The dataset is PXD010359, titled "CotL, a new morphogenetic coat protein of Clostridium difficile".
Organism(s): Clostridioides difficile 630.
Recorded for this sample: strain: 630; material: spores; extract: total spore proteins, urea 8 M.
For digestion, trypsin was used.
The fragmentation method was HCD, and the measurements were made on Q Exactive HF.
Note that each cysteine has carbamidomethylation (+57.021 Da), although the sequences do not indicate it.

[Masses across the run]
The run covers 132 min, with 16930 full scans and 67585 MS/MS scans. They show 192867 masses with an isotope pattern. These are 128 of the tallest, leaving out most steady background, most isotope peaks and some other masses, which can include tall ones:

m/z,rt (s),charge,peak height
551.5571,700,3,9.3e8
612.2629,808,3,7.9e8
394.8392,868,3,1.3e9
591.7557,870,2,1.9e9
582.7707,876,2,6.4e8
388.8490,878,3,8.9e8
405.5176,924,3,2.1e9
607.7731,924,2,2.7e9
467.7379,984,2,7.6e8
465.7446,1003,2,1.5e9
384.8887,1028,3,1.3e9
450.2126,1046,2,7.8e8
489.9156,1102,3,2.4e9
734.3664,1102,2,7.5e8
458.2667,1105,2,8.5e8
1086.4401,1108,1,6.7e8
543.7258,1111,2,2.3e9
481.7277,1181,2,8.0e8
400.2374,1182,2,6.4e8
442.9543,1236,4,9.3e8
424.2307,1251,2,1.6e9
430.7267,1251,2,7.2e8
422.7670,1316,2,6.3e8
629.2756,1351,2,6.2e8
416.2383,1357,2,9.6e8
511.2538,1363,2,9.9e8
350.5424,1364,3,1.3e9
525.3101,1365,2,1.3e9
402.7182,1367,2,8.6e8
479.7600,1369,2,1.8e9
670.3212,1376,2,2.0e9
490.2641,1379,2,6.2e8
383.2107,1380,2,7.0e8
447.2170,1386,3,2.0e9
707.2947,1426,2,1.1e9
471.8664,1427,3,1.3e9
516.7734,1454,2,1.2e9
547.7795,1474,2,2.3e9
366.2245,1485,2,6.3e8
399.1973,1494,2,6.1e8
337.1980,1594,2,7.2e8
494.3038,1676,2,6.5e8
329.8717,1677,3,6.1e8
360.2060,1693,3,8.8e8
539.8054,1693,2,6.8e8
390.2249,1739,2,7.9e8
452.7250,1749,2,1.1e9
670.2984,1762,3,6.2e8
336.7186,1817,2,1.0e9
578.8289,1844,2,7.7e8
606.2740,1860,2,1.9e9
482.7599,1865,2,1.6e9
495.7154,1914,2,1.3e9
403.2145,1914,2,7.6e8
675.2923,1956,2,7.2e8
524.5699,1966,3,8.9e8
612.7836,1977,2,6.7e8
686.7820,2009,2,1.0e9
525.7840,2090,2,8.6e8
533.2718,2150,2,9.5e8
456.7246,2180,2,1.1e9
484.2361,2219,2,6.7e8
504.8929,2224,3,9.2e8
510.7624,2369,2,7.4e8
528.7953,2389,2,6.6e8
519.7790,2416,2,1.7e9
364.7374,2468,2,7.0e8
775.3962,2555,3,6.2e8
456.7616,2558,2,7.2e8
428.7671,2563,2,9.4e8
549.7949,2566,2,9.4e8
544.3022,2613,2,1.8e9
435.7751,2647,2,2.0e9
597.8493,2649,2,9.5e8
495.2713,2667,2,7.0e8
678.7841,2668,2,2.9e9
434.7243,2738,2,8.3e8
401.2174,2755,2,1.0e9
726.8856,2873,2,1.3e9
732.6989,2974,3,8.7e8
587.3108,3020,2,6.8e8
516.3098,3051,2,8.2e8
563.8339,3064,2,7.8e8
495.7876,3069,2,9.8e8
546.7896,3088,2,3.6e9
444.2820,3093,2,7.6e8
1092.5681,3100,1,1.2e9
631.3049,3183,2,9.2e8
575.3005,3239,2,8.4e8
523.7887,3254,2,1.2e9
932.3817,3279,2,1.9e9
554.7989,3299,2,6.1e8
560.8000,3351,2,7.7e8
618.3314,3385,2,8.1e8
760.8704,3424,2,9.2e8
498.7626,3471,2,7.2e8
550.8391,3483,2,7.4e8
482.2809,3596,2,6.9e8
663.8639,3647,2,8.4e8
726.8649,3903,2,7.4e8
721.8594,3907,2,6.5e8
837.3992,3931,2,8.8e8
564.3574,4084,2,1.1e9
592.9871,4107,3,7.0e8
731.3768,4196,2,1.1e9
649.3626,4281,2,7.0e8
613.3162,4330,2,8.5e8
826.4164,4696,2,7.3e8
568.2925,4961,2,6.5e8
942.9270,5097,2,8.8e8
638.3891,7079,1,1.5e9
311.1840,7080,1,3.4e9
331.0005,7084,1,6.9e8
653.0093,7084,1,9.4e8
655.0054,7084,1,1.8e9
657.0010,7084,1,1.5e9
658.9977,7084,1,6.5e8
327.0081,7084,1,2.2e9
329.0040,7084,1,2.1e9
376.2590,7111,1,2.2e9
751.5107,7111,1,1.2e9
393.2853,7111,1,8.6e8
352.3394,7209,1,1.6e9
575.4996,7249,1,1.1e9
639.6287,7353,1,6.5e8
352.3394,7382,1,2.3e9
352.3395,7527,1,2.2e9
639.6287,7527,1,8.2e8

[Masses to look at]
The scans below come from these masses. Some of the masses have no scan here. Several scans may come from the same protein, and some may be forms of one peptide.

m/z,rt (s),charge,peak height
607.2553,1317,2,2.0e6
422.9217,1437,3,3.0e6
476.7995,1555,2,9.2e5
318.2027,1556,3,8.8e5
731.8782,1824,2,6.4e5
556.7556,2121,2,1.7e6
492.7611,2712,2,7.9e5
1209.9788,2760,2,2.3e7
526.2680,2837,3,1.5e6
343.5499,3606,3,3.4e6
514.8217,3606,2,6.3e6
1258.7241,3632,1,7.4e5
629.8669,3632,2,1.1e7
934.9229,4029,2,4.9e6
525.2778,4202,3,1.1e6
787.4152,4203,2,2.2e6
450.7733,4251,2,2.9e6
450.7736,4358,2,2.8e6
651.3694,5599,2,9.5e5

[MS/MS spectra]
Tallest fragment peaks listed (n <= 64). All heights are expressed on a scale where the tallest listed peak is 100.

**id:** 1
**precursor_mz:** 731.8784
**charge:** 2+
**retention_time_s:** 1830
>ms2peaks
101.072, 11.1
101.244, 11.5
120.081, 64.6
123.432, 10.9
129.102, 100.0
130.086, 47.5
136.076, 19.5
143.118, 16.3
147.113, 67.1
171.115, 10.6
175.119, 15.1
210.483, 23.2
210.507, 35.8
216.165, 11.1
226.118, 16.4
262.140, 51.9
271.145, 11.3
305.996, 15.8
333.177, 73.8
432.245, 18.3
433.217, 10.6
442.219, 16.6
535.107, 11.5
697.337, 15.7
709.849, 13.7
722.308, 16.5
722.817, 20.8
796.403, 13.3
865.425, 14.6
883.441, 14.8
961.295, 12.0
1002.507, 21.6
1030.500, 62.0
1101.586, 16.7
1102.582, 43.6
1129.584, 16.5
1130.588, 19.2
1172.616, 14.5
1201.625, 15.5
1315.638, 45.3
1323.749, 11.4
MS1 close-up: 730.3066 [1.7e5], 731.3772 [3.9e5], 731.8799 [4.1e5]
Likeliest peptide: RNNPSQVSFVADK selected as M+1 99%
Source protein: Deoxyribonuclease (CD630_35390, Q181D6)
Marked peaks:
y1-18	129.102
y3	333.177
y1	147.113
Imm-F	120.081
b9	1030.500
y2	262.140
y1-17	130.086
b12	1315.638
a10 13C	1102.582
a9	1002.507
b10 13C	1130.588
y4	432.245
a10	1101.586
b8^2	442.219
b10	1129.584
internal VA-28	143.118
b6	697.337
b8	883.441
b8-18	865.425
b7	796.403
Imm-Q	101.072
internal VA	171.115
b8-18^2	433.217

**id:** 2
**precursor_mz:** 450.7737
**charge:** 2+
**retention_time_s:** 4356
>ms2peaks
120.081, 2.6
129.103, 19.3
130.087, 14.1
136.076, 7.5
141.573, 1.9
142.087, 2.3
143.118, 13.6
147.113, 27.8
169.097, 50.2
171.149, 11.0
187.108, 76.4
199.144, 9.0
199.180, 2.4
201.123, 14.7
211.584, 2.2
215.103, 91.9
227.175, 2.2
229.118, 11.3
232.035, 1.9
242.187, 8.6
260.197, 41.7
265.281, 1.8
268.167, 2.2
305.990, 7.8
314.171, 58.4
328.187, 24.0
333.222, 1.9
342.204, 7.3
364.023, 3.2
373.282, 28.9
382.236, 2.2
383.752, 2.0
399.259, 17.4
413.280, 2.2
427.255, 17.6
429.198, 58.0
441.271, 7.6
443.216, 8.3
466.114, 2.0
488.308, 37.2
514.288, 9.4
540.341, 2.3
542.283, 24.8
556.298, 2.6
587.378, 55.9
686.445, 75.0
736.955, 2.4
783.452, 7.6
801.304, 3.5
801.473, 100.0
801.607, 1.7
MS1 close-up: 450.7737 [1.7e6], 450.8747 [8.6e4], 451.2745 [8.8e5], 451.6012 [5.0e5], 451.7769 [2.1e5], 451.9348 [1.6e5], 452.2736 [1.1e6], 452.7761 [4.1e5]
Likeliest peptide: VDVVDILK 99%
Source protein: Orotate phosphoribosyltransferase (pyrE, Q18CS5)
Marked peaks:
y7	801.473
b2	215.103
a2	187.108
y6	686.445
b3	314.171
internal DVVD	429.198
y5	587.378
y2	260.197
y4	488.308
y3	373.282
y1	147.113
internal VDI	328.187
y1-18	129.103
internal VVDI	427.255
internal DI-28	201.123
y1-17	130.087
internal DI	229.118
internal VV-28	171.149
internal VV	199.144
y2-18	242.187
internal VDIL	441.271
internal DIL	342.204
internal IL-28	199.180
internal IL	227.175

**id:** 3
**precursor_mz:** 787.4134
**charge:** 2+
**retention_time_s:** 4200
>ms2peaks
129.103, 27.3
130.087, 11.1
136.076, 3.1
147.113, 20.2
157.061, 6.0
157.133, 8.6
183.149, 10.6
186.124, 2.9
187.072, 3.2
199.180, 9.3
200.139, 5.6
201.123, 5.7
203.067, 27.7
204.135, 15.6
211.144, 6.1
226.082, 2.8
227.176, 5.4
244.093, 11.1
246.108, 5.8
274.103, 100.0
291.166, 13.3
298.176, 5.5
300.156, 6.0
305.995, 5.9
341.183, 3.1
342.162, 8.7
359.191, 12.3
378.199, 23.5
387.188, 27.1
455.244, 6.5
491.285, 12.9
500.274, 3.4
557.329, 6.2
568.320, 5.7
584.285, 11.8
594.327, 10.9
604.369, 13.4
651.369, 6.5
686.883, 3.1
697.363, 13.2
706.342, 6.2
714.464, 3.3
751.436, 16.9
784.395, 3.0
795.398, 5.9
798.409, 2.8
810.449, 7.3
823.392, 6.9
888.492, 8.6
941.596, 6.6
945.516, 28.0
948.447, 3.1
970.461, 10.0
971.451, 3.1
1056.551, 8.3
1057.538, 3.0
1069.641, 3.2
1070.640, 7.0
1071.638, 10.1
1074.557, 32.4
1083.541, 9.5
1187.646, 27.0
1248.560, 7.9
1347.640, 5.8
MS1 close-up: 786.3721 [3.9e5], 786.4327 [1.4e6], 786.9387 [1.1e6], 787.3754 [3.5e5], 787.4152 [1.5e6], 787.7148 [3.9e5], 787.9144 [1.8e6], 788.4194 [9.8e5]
Likeliest peptide: SDALLEGHFLLSSGK 99%
Source protein: Orotate phosphoribosyltransferase (pyrE, Q18CS5)
Marked peaks:
b3	274.103
y10	1074.557
y9	945.516
b2	203.067
y1-18	129.103
b4	387.188
y11	1187.646
y4	378.199
y1	147.113
y7	751.436
y2	204.135
y6	604.369
y3	291.166
y5	491.285
a4	359.191
y1-17	130.087
y11^2	594.327
b9	970.461
b10	1083.541
internal LL-28	199.180
y8	888.492
y10-18	1056.551
b8	823.392
internal GHFL	455.244
internal DAL	300.156
a8	795.398
a3	246.108
internal LS	201.123
internal LL	227.176
b5	500.274
internal DA	187.072
y10-17	1057.538
y2-18	186.124

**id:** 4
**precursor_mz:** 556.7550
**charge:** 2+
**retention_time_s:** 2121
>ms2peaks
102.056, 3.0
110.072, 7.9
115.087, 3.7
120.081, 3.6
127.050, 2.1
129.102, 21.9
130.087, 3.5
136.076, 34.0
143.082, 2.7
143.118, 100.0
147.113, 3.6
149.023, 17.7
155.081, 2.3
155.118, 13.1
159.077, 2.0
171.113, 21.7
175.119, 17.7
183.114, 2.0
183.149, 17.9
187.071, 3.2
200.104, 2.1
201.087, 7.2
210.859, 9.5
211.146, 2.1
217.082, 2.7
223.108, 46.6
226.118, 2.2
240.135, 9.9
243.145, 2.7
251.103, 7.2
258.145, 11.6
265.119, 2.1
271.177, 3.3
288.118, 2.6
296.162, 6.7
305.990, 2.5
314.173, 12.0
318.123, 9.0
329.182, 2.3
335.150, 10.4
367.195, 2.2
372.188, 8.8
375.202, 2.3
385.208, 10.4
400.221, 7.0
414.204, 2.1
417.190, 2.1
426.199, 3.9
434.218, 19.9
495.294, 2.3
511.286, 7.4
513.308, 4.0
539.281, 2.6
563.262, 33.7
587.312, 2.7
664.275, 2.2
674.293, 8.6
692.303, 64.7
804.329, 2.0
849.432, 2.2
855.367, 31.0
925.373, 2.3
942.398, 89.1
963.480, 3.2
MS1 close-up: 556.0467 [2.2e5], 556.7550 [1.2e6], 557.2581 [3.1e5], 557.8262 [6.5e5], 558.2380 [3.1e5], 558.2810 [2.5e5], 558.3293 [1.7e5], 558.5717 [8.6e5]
Likeliest peptide: GISYEEVCR 99%
Source protein: Deoxyribonuclease (CD630_35390, Q181D6)
Marked peaks:
a2	143.118
y7	942.398
y5	692.303
internal SY-28	223.108
Imm-Y	136.076
y4	563.262
y6	855.367
b2	171.113
y3	434.218
y1	175.119
b3	258.145
y2	335.150
b3-18	240.135
y2-17	318.123
y5-18	674.293
internal SY	251.103
Imm-E	102.056
y7-17	925.373
y3-17	417.190

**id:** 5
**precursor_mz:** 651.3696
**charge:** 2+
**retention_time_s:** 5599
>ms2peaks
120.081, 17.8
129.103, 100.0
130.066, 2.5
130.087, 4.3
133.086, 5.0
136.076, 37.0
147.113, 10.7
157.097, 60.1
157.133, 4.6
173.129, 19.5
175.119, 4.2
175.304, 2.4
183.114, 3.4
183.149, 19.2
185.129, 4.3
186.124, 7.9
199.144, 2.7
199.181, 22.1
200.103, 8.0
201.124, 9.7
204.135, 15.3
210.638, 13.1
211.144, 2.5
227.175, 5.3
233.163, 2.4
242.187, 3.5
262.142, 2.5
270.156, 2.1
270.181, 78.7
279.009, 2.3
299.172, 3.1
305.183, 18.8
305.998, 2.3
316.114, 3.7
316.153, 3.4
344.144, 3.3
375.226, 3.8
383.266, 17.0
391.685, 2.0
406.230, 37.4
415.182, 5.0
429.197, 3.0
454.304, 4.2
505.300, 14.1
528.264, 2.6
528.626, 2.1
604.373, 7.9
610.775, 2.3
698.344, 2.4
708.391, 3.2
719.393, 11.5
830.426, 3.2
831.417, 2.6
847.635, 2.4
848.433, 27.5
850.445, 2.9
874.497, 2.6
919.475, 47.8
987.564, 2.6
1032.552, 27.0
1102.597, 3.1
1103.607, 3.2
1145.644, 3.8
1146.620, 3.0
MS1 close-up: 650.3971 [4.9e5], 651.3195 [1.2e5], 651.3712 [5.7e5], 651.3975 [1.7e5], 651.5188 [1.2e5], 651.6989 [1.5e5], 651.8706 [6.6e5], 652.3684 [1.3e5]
Likeliest peptide: (+43.01)-IIIAEDVVTTGK 90%
Source protein: Orotate phosphoribosyltransferase (pyrE, Q18CS5)
Marked peaks:
a1	129.103
b2	270.181
b1	157.097
y9	919.475
y4	406.230
y8	848.433
y10	1032.552
internal II-28	199.181
internal VT-28	173.129
y3	305.183
b3	383.266
y2	204.135
y5	505.300
y7	719.393
y1	147.113
internal VT	201.124
y2-18	186.124
y6	604.373
internal II	227.175
internal AEDV	415.182
internal IA-28	157.133
y1-17	130.087
internal IA	185.129
b4	454.304
y11	1145.644
internal AED	316.114
a2	242.187
internal VT-18	183.114
internal EDV	344.144
y8-18	830.426
internal IAED	429.197
internal VV	199.144
y8-17	831.417

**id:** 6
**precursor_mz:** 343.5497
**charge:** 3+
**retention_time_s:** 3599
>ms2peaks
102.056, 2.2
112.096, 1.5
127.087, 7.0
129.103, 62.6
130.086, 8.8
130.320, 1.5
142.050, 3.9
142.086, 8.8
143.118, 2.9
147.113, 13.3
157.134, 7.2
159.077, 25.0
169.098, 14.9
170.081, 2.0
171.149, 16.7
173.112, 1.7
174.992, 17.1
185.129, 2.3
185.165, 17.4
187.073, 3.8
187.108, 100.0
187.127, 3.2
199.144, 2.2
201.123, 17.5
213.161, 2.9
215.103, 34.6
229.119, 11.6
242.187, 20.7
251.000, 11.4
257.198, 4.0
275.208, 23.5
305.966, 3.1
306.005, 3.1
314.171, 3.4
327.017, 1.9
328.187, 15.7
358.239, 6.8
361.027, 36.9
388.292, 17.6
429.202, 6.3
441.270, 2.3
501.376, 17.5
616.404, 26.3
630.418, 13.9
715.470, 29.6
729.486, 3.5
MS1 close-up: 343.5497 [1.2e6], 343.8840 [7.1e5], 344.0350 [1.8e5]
Relative to scan 2, this peptide measures about 128.09 Da heavier. Recurring here: that scan's b2, b3 and y1. Moved by the same mass: scan 2's y2 to 388.292 (y3 here), y3 to 501.376 (y4 here), y4 to 616.404 (y5 here), y5 to 715.470 (y6 here).
Likeliest peptide: VDVVDILKK 99%
Source protein: Orotate phosphoribosyltransferase (pyrE, Q18CS5)
Marked peaks:
a2	187.108
y1-18	129.103
b2	215.103
y6	715.470
y5	616.404
y2	275.208
internal LK	242.187
y3	388.292
y4	501.376
internal DI-28	201.123
internal VV-28	171.149
internal VDI	328.187
y1	147.113
internal DI	229.119
y1-17	130.086
y6^2	358.239
internal DVVD	429.202
y2-18	257.198
b3	314.171
internal VDIL	441.270
internal VV	199.144

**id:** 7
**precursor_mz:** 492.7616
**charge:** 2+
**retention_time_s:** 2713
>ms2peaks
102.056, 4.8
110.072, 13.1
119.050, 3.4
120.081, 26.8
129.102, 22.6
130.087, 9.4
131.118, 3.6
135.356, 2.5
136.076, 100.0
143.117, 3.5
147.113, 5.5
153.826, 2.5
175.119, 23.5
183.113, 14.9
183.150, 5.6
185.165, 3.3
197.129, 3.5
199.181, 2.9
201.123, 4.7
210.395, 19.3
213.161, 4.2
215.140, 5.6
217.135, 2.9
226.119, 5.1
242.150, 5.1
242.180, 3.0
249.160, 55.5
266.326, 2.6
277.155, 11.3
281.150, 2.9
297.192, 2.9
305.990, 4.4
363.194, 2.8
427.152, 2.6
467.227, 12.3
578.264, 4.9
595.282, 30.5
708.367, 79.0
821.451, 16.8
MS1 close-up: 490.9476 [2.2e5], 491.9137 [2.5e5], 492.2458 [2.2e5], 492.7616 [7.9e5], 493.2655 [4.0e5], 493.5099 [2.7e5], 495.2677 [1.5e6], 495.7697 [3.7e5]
Likeliest peptide: YLLQYER 90%
Source protein: Alpha-amylase (CD630_04680, Q188R1)
Marked peaks:
Imm-Y	136.076
y5	708.367
a2	249.160
y4	595.282
y1	175.119
y6	821.451
y3	467.227
b2	277.155
internal LQ	242.150
Imm-E	102.056

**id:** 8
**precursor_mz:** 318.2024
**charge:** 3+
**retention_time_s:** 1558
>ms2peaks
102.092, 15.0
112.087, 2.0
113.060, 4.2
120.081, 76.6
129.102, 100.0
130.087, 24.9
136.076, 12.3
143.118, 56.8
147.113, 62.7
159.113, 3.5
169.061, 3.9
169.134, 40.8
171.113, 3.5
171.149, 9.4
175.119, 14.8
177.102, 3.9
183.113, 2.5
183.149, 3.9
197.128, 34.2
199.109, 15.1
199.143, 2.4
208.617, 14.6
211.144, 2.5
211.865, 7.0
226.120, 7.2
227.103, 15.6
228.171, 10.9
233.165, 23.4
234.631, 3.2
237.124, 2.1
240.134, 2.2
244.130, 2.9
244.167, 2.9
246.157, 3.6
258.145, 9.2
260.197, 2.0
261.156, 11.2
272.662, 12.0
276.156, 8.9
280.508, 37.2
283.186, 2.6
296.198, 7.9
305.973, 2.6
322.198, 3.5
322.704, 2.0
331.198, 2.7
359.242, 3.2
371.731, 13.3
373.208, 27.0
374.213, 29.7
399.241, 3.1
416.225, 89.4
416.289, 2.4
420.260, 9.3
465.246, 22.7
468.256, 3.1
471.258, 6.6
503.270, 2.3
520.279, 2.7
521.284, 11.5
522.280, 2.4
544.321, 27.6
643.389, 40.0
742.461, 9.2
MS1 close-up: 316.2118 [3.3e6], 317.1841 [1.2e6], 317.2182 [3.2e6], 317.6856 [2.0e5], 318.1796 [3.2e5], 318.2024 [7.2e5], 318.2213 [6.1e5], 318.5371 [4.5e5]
Likeliest peptide: LPVVKPGSR 99%
Source protein: Orotate phosphoribosyltransferase (pyrE, Q18CS5)
Marked peaks:
y4	416.225
y6	643.389
y8^3	280.508
y5	544.321
y1	175.119
y4^2	208.617
y7^2	371.731
y5^2	272.662
y8^2	420.260
y7	742.461
internal PVV	296.198
a2	183.149
y6^2	322.198
b2	211.144
Imm-R-17	112.087

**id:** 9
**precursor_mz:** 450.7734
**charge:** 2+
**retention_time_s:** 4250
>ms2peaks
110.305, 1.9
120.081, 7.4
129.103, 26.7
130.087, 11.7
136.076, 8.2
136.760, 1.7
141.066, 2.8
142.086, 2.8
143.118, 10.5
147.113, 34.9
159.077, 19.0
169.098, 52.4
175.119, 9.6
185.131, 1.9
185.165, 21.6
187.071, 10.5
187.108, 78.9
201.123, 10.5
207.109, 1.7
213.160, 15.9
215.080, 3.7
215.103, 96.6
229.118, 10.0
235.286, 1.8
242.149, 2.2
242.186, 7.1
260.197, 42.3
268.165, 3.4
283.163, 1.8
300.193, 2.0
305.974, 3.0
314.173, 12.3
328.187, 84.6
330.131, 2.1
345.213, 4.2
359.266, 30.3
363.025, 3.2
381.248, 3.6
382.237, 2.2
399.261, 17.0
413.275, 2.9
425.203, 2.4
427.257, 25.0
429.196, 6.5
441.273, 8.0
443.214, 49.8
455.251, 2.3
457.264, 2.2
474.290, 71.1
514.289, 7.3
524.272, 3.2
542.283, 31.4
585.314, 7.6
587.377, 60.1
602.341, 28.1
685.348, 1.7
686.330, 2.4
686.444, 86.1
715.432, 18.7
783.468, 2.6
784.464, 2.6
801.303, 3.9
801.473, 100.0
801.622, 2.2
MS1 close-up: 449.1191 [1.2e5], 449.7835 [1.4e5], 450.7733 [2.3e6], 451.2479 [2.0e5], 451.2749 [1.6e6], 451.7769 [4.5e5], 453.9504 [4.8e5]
Same precursor as scan 2, but 2 min earlier. The peaks in common include scan 2's b2, b3, y1, y2, y5, y6 and y7.
Likeliest peptide: VDVVDILK 95%
Source protein: Orotate phosphoribosyltransferase (pyrE, Q18CS5)
Marked peaks:
y7	801.473
b2	215.103
y6	686.444
internal VDI	328.187
a2	187.108
y5	587.377
y2	260.197
y1	147.113
y1-18	129.103
internal VVDI	427.257
b3	314.173
y1-17	130.087
internal DI-28	201.123
internal DI	229.118
internal VDIL	441.273
y2-18	242.186
internal DVVD	429.196
y7-18 13C	784.464
y7-18	783.468

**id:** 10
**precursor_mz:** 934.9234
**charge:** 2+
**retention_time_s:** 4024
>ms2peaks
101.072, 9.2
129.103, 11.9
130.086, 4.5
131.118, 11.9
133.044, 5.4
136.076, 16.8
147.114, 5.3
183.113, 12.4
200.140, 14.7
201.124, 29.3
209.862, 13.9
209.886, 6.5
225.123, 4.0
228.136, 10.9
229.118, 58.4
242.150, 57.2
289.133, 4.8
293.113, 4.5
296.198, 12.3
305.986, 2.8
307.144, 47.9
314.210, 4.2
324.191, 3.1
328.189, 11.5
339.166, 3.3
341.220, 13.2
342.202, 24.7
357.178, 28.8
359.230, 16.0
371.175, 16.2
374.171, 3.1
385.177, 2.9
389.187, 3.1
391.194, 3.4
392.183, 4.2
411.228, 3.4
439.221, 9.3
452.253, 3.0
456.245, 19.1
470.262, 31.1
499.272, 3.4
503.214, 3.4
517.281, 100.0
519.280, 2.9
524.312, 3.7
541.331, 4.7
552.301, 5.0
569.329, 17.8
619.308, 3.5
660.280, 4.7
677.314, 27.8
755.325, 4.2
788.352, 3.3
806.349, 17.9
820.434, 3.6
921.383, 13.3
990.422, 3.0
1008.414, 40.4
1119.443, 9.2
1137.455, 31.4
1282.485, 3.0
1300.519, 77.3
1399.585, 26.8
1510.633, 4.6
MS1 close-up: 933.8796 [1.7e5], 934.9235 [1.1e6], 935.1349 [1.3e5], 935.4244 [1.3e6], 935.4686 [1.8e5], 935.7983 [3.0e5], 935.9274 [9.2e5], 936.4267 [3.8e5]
Likeliest peptide: LDIQVYESDECPLCK 99%
Source protein: Orotate phosphoribosyltransferase (pyrE, Q18CS5)
Marked peaks:
y4	517.281
y10	1300.519
b2	229.118
internal IQ	242.150
y2	307.144
y8	1008.414
y9	1137.455
b4	470.262
a2	201.124
internal DIQ	357.178
y5	677.314
y11	1399.585
b3	342.202
internal DIQV	456.245
y6	806.349
b5	569.329
Imm-Y	136.076
internal CPL	371.175
internal QV-28	200.140
y7	921.383
internal IQV	341.220
y1-18	129.103
internal QV	228.136
Imm-Q	101.072
y9-18	1119.443
Imm-C(cam)	133.044
y1	147.114
b5-17	552.301
y2-18	289.133
y5-17	660.280
a5	541.331
y12-17	1510.633
internal YE	293.113
y1-17	130.086
a3	314.210
y12-18^2	755.325
internal VYE	392.183
y4-18	499.272
internal VYE-18	374.171
b3-18	324.191
b4-18	452.253

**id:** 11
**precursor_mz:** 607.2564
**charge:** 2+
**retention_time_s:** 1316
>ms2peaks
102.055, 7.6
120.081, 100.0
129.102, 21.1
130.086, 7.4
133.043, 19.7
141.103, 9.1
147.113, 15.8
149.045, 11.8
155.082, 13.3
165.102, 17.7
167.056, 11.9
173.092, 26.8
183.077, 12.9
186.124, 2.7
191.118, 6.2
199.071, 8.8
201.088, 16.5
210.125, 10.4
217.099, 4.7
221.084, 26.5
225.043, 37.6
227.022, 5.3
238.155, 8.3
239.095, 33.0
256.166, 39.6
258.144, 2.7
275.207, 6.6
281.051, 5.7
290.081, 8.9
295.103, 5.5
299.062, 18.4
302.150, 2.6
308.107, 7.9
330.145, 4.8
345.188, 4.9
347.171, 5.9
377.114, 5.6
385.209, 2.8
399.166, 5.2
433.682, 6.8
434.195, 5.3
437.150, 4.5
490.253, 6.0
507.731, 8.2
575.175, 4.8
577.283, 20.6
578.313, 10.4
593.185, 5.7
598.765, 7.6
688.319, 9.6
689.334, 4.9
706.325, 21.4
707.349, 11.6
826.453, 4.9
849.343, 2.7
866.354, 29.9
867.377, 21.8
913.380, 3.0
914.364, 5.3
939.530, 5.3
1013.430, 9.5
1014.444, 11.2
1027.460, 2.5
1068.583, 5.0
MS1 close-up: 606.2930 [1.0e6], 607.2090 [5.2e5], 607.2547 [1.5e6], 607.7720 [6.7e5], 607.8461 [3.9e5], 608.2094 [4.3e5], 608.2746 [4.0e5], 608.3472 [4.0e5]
Likeliest peptide: no confident match

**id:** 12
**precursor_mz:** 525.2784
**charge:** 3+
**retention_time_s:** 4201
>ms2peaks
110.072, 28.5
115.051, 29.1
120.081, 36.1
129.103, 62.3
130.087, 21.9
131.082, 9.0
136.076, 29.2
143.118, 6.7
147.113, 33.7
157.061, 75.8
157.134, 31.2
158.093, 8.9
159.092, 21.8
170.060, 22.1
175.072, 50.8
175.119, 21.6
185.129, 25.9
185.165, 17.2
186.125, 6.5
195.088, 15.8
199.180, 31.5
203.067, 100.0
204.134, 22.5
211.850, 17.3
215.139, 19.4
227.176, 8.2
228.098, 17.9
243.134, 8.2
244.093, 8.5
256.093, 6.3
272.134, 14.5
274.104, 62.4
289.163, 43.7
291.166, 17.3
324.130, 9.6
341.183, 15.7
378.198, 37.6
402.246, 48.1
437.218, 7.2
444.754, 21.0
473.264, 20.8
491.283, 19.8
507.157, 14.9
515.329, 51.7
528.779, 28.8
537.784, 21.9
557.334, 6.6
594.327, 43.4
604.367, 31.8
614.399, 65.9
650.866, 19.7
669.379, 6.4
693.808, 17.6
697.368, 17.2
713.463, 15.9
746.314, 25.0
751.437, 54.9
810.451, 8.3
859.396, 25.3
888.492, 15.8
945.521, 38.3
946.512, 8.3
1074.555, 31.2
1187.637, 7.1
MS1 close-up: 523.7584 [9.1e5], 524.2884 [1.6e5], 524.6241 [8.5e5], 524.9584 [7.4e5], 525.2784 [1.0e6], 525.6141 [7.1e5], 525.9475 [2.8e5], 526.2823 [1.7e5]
The same neutral mass as scan 3, in a different charge state and at about the same time. Recurring here: scan 3's y5, y6, y7, y8, y9, y10, y11 and y11^2.
Likeliest peptide: SDALLEGHFLLSSGK 99%
Source protein: Orotate phosphoribosyltransferase (pyrE, Q18CS5)
Marked peaks:
b2	203.067
b3	274.104
y1-18	129.103
y7	751.437
a2	175.072
y11^2	594.327
y9	945.521
y4	378.198
Imm-F	120.081
y1	147.113
y6	604.367
internal LL-28	199.180
internal AL-28	157.134
y10	1074.555
y10-18^2	528.779
Imm-H	110.072
internal AL	185.129
y2	204.134
y1-17	130.087
y10^2	537.784
y8^2	444.754
y9^2	473.264
y5	491.283
y12^2	650.866
internal LE-28	215.139
y3	291.166
internal GH	195.088
y8	888.492
internal EGH	324.130
internal LE	243.134
internal LL	227.176
internal LEGH	437.218
y11	1187.637
y2-18	186.125
b3-18	256.093
Apparently also in the isolation window: NEMKENIVVLLGGR (3+, m/z 524.62): y1 175.119, b2 244.093, y3 289.163, y4 402.246, y5 515.329, y6 614.399, y7 713.463, b6 746.314, b7 859.396

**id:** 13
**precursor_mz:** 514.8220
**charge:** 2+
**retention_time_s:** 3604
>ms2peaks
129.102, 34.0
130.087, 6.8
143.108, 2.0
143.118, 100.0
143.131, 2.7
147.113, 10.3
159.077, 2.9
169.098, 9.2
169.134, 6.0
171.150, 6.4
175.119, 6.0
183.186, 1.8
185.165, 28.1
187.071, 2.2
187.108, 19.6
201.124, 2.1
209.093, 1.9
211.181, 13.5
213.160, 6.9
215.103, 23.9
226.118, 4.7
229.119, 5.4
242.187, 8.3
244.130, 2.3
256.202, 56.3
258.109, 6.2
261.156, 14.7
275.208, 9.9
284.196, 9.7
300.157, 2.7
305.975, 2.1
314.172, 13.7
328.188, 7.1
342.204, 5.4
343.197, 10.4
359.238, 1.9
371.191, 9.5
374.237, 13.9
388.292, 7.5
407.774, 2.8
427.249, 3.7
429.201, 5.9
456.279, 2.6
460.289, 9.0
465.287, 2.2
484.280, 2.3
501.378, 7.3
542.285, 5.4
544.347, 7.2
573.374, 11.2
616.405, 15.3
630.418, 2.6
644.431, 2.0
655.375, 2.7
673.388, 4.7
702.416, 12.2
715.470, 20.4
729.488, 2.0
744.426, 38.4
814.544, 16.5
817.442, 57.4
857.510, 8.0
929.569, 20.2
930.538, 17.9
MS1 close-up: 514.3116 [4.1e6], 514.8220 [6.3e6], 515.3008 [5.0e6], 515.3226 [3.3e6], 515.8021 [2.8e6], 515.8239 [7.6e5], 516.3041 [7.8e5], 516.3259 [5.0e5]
Same neutral mass as scan 6, at another charge and at about the same time. Shared peaks include scan 6's b2, b3, y1, y2, y3, y4, y5 and y6.
Likeliest peptide: VDVVDILKK 99%
Source protein: Orotate phosphoribosyltransferase (pyrE, Q18CS5)
Marked peaks:
y1-18	129.102
b2	215.103
y6	715.470
y8	929.569
a2	187.108
y7	814.544
y5	616.405
b3	314.172
y1	147.113
y2	275.208
y3	388.292
y4	501.378
internal VDI	328.188
y1-17	130.087
internal DVVD	429.201
internal DIL	342.204
y7^2	407.774
y8-18^2	456.279
y8^2	465.287

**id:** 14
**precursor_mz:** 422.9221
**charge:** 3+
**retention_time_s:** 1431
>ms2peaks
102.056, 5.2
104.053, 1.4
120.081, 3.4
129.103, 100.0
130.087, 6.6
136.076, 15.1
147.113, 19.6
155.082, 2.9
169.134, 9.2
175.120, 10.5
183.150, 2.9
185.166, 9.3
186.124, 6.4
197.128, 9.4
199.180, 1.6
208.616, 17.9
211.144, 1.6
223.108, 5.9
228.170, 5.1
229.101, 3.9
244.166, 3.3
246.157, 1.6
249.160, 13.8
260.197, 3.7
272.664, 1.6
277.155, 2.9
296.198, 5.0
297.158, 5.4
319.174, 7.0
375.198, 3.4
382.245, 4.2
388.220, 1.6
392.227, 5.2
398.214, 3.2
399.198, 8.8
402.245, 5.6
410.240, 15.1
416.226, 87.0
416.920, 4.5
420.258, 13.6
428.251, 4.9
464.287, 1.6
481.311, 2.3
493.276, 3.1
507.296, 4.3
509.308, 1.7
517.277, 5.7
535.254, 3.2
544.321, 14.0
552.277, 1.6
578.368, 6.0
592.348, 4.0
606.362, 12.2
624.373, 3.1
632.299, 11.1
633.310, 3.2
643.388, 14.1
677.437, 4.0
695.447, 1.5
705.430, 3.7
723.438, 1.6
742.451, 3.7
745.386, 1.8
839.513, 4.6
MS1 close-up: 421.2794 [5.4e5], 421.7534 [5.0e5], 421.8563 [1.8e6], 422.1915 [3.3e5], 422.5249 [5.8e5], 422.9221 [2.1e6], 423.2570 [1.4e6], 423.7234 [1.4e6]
Compared with scan 8, the neutral mass is about 314.16 Da heavier. Shared peaks include scan 8's y1, y4, y4^2, y5, y5^2, y6, y7 and y8^2.
Likeliest peptide: EGKLPVVKPGSR 99%
Source protein: Orotate phosphoribosyltransferase (pyrE, Q18CS5)
Marked peaks:
y4	416.226
y4^2	208.616
b4-18	410.240
y6	643.388
y5	544.321
y8^2	420.258
b6-18	606.362
y1	175.120
internal PV	197.128
internal PV-28	169.134
y4-17	399.198
y3	319.174
internal GK	186.124
internal PVVKPG	578.368
b3-18	297.158
a1	102.056
internal VK	228.170
internal PVV	296.198
b4	428.251
y8	839.513
precursor-18^3	416.920
b5-18	507.296
internal VKPG	382.245
b7-18	705.430
y7	742.451
y4-18	398.214
b6	624.373
internal LP-28	183.150
internal PG	155.082
internal LP	211.144
b7	723.438
y5^2	272.664
a7	695.447

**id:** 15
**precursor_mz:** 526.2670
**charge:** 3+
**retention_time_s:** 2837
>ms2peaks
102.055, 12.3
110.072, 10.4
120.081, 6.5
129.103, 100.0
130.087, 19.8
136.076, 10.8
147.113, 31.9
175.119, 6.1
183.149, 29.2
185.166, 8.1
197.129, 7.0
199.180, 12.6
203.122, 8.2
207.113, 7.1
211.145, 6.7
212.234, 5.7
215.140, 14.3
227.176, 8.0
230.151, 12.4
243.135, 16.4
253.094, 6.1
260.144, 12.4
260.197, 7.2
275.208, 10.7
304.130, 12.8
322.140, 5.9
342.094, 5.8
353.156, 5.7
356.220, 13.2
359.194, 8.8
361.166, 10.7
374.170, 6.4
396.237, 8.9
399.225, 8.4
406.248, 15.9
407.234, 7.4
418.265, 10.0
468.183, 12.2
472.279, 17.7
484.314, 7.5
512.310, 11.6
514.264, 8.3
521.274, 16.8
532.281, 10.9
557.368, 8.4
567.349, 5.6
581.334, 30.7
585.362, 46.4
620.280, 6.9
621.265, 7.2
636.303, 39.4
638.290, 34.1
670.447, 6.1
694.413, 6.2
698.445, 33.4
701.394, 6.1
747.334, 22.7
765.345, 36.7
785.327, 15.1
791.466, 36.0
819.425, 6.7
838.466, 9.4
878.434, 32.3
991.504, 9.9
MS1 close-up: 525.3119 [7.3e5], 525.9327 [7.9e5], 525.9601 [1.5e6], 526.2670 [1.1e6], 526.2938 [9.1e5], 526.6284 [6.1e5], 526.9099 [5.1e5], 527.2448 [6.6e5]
Likeliest peptide: TNHDIGM(+15.99)PIYSAIK selected as M+1 99%
Source protein: Orotate phosphoribosyltransferase (pyrE, Q18CS5)
Marked peaks:
y1-18	129.103
y7	791.466
b6	638.290
y1	147.113
y5	581.334
y1-17	130.087
b7	785.327
internal YSA-18	304.130
b4	468.183
Imm-Y	136.076
Imm-H	110.072
y4	418.265
y7^2	396.237
y2	260.197
b6-17	621.265
b6-18	620.280
y6	694.413
internal YSA	322.140
b3	353.156

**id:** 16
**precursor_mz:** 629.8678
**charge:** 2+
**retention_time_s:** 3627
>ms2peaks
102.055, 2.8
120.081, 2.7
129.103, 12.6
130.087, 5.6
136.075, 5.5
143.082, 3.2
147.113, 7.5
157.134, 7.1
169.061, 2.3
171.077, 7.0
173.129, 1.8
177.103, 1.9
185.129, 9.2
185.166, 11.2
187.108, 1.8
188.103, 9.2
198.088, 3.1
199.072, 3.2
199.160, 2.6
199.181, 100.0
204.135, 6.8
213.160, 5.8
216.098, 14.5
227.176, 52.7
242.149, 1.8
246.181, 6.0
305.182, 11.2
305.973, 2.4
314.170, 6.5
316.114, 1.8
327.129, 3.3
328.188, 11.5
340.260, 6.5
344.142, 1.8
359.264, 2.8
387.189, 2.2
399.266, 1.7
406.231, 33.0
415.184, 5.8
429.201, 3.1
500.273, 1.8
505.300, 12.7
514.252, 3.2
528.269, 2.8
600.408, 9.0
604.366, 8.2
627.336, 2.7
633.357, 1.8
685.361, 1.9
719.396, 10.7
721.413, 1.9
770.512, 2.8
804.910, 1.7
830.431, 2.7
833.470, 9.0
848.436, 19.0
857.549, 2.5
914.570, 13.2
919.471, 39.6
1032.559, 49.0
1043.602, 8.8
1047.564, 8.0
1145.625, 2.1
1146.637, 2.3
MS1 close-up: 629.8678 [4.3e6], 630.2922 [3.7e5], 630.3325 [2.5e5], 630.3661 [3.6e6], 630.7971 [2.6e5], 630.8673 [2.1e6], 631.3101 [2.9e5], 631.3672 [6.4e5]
Relative to scan 5, the neutral mass is about 43.00 Da lighter. The peaks in common include scan 5's y3, y4, y5, y6, y7, y8, y9 and y10. Moved by the same mass: scan 5's b2 to 227.176, b3 to 340.260.
Likeliest peptide: IIIAEDVVTTGK 99%
Source protein: Orotate phosphoribosyltransferase (pyrE, Q18CS5)
Marked peaks:
a2	199.181
b2	227.176
y10	1032.559
y9	919.471
y4	406.231
y8	848.436
y5	505.300
y1-18	129.103
y3	305.182
y7	719.396
internal IA	185.129
y6	604.366
y1	147.113
internal IA-28	157.134
y2	204.135
internal IAE	314.170
b3	340.260
internal AEDV	415.184
y1-17	130.087
internal IAED	429.201
Imm-E	102.055
y8-18	830.431
internal AED	316.114
y2-17	187.108

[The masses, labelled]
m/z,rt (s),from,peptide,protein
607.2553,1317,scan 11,unknown,-
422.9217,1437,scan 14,EGKLPVVKPGSR,pyrE
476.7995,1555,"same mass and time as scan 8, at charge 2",LPVVKPGSR,pyrE
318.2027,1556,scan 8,LPVVKPGSR,pyrE
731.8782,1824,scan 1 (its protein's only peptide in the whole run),RNNPSQVSFVADK selected as M+1,Deoxyribonuclease (Q181D6) (rests on one peptide)
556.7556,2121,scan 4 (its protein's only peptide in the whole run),GISYEEVCR,Deoxyribonuclease (Q181D6) (rests on one peptide)
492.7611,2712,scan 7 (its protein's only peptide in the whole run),YLLQYER,Alpha-amylase (Q188R1) (rests on one peptide)
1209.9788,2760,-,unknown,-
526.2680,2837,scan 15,TNHDIGM(+15.99)PIYSAIK selected as M+1,pyrE
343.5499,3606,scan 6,VDVVDILKK,pyrE
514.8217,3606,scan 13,VDVVDILKK,pyrE
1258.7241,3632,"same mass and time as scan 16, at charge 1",IIIAEDVVTTGK,pyrE
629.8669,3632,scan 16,IIIAEDVVTTGK,pyrE
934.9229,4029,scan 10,LDIQVYESDECPLCK,pyrE
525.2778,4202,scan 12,SDALLEGHFLLSSGK,pyrE
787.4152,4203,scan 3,SDALLEGHFLLSSGK,pyrE
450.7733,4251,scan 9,VDVVDILK,pyrE
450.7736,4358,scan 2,VDVVDILK,pyrE
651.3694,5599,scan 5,(+43.01)-IIIAEDVVTTGK,pyrE

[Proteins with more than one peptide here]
- Scans 1 and 4: 2 peptides of Deoxyribonuclease (CD630_35390, Q181D6). These scans cover residues 217-229 and 235-243 of its 256 residues.
- Scans 2, 3, 5, 6, 8, 9, 10, 12, 13, 14, 15 and 16: 8 peptides of Orotate phosphoribosyltransferase (pyrE, Q18CS5). These scans cover residues 4-27, 110-121 and 147-187 of its 194 residues.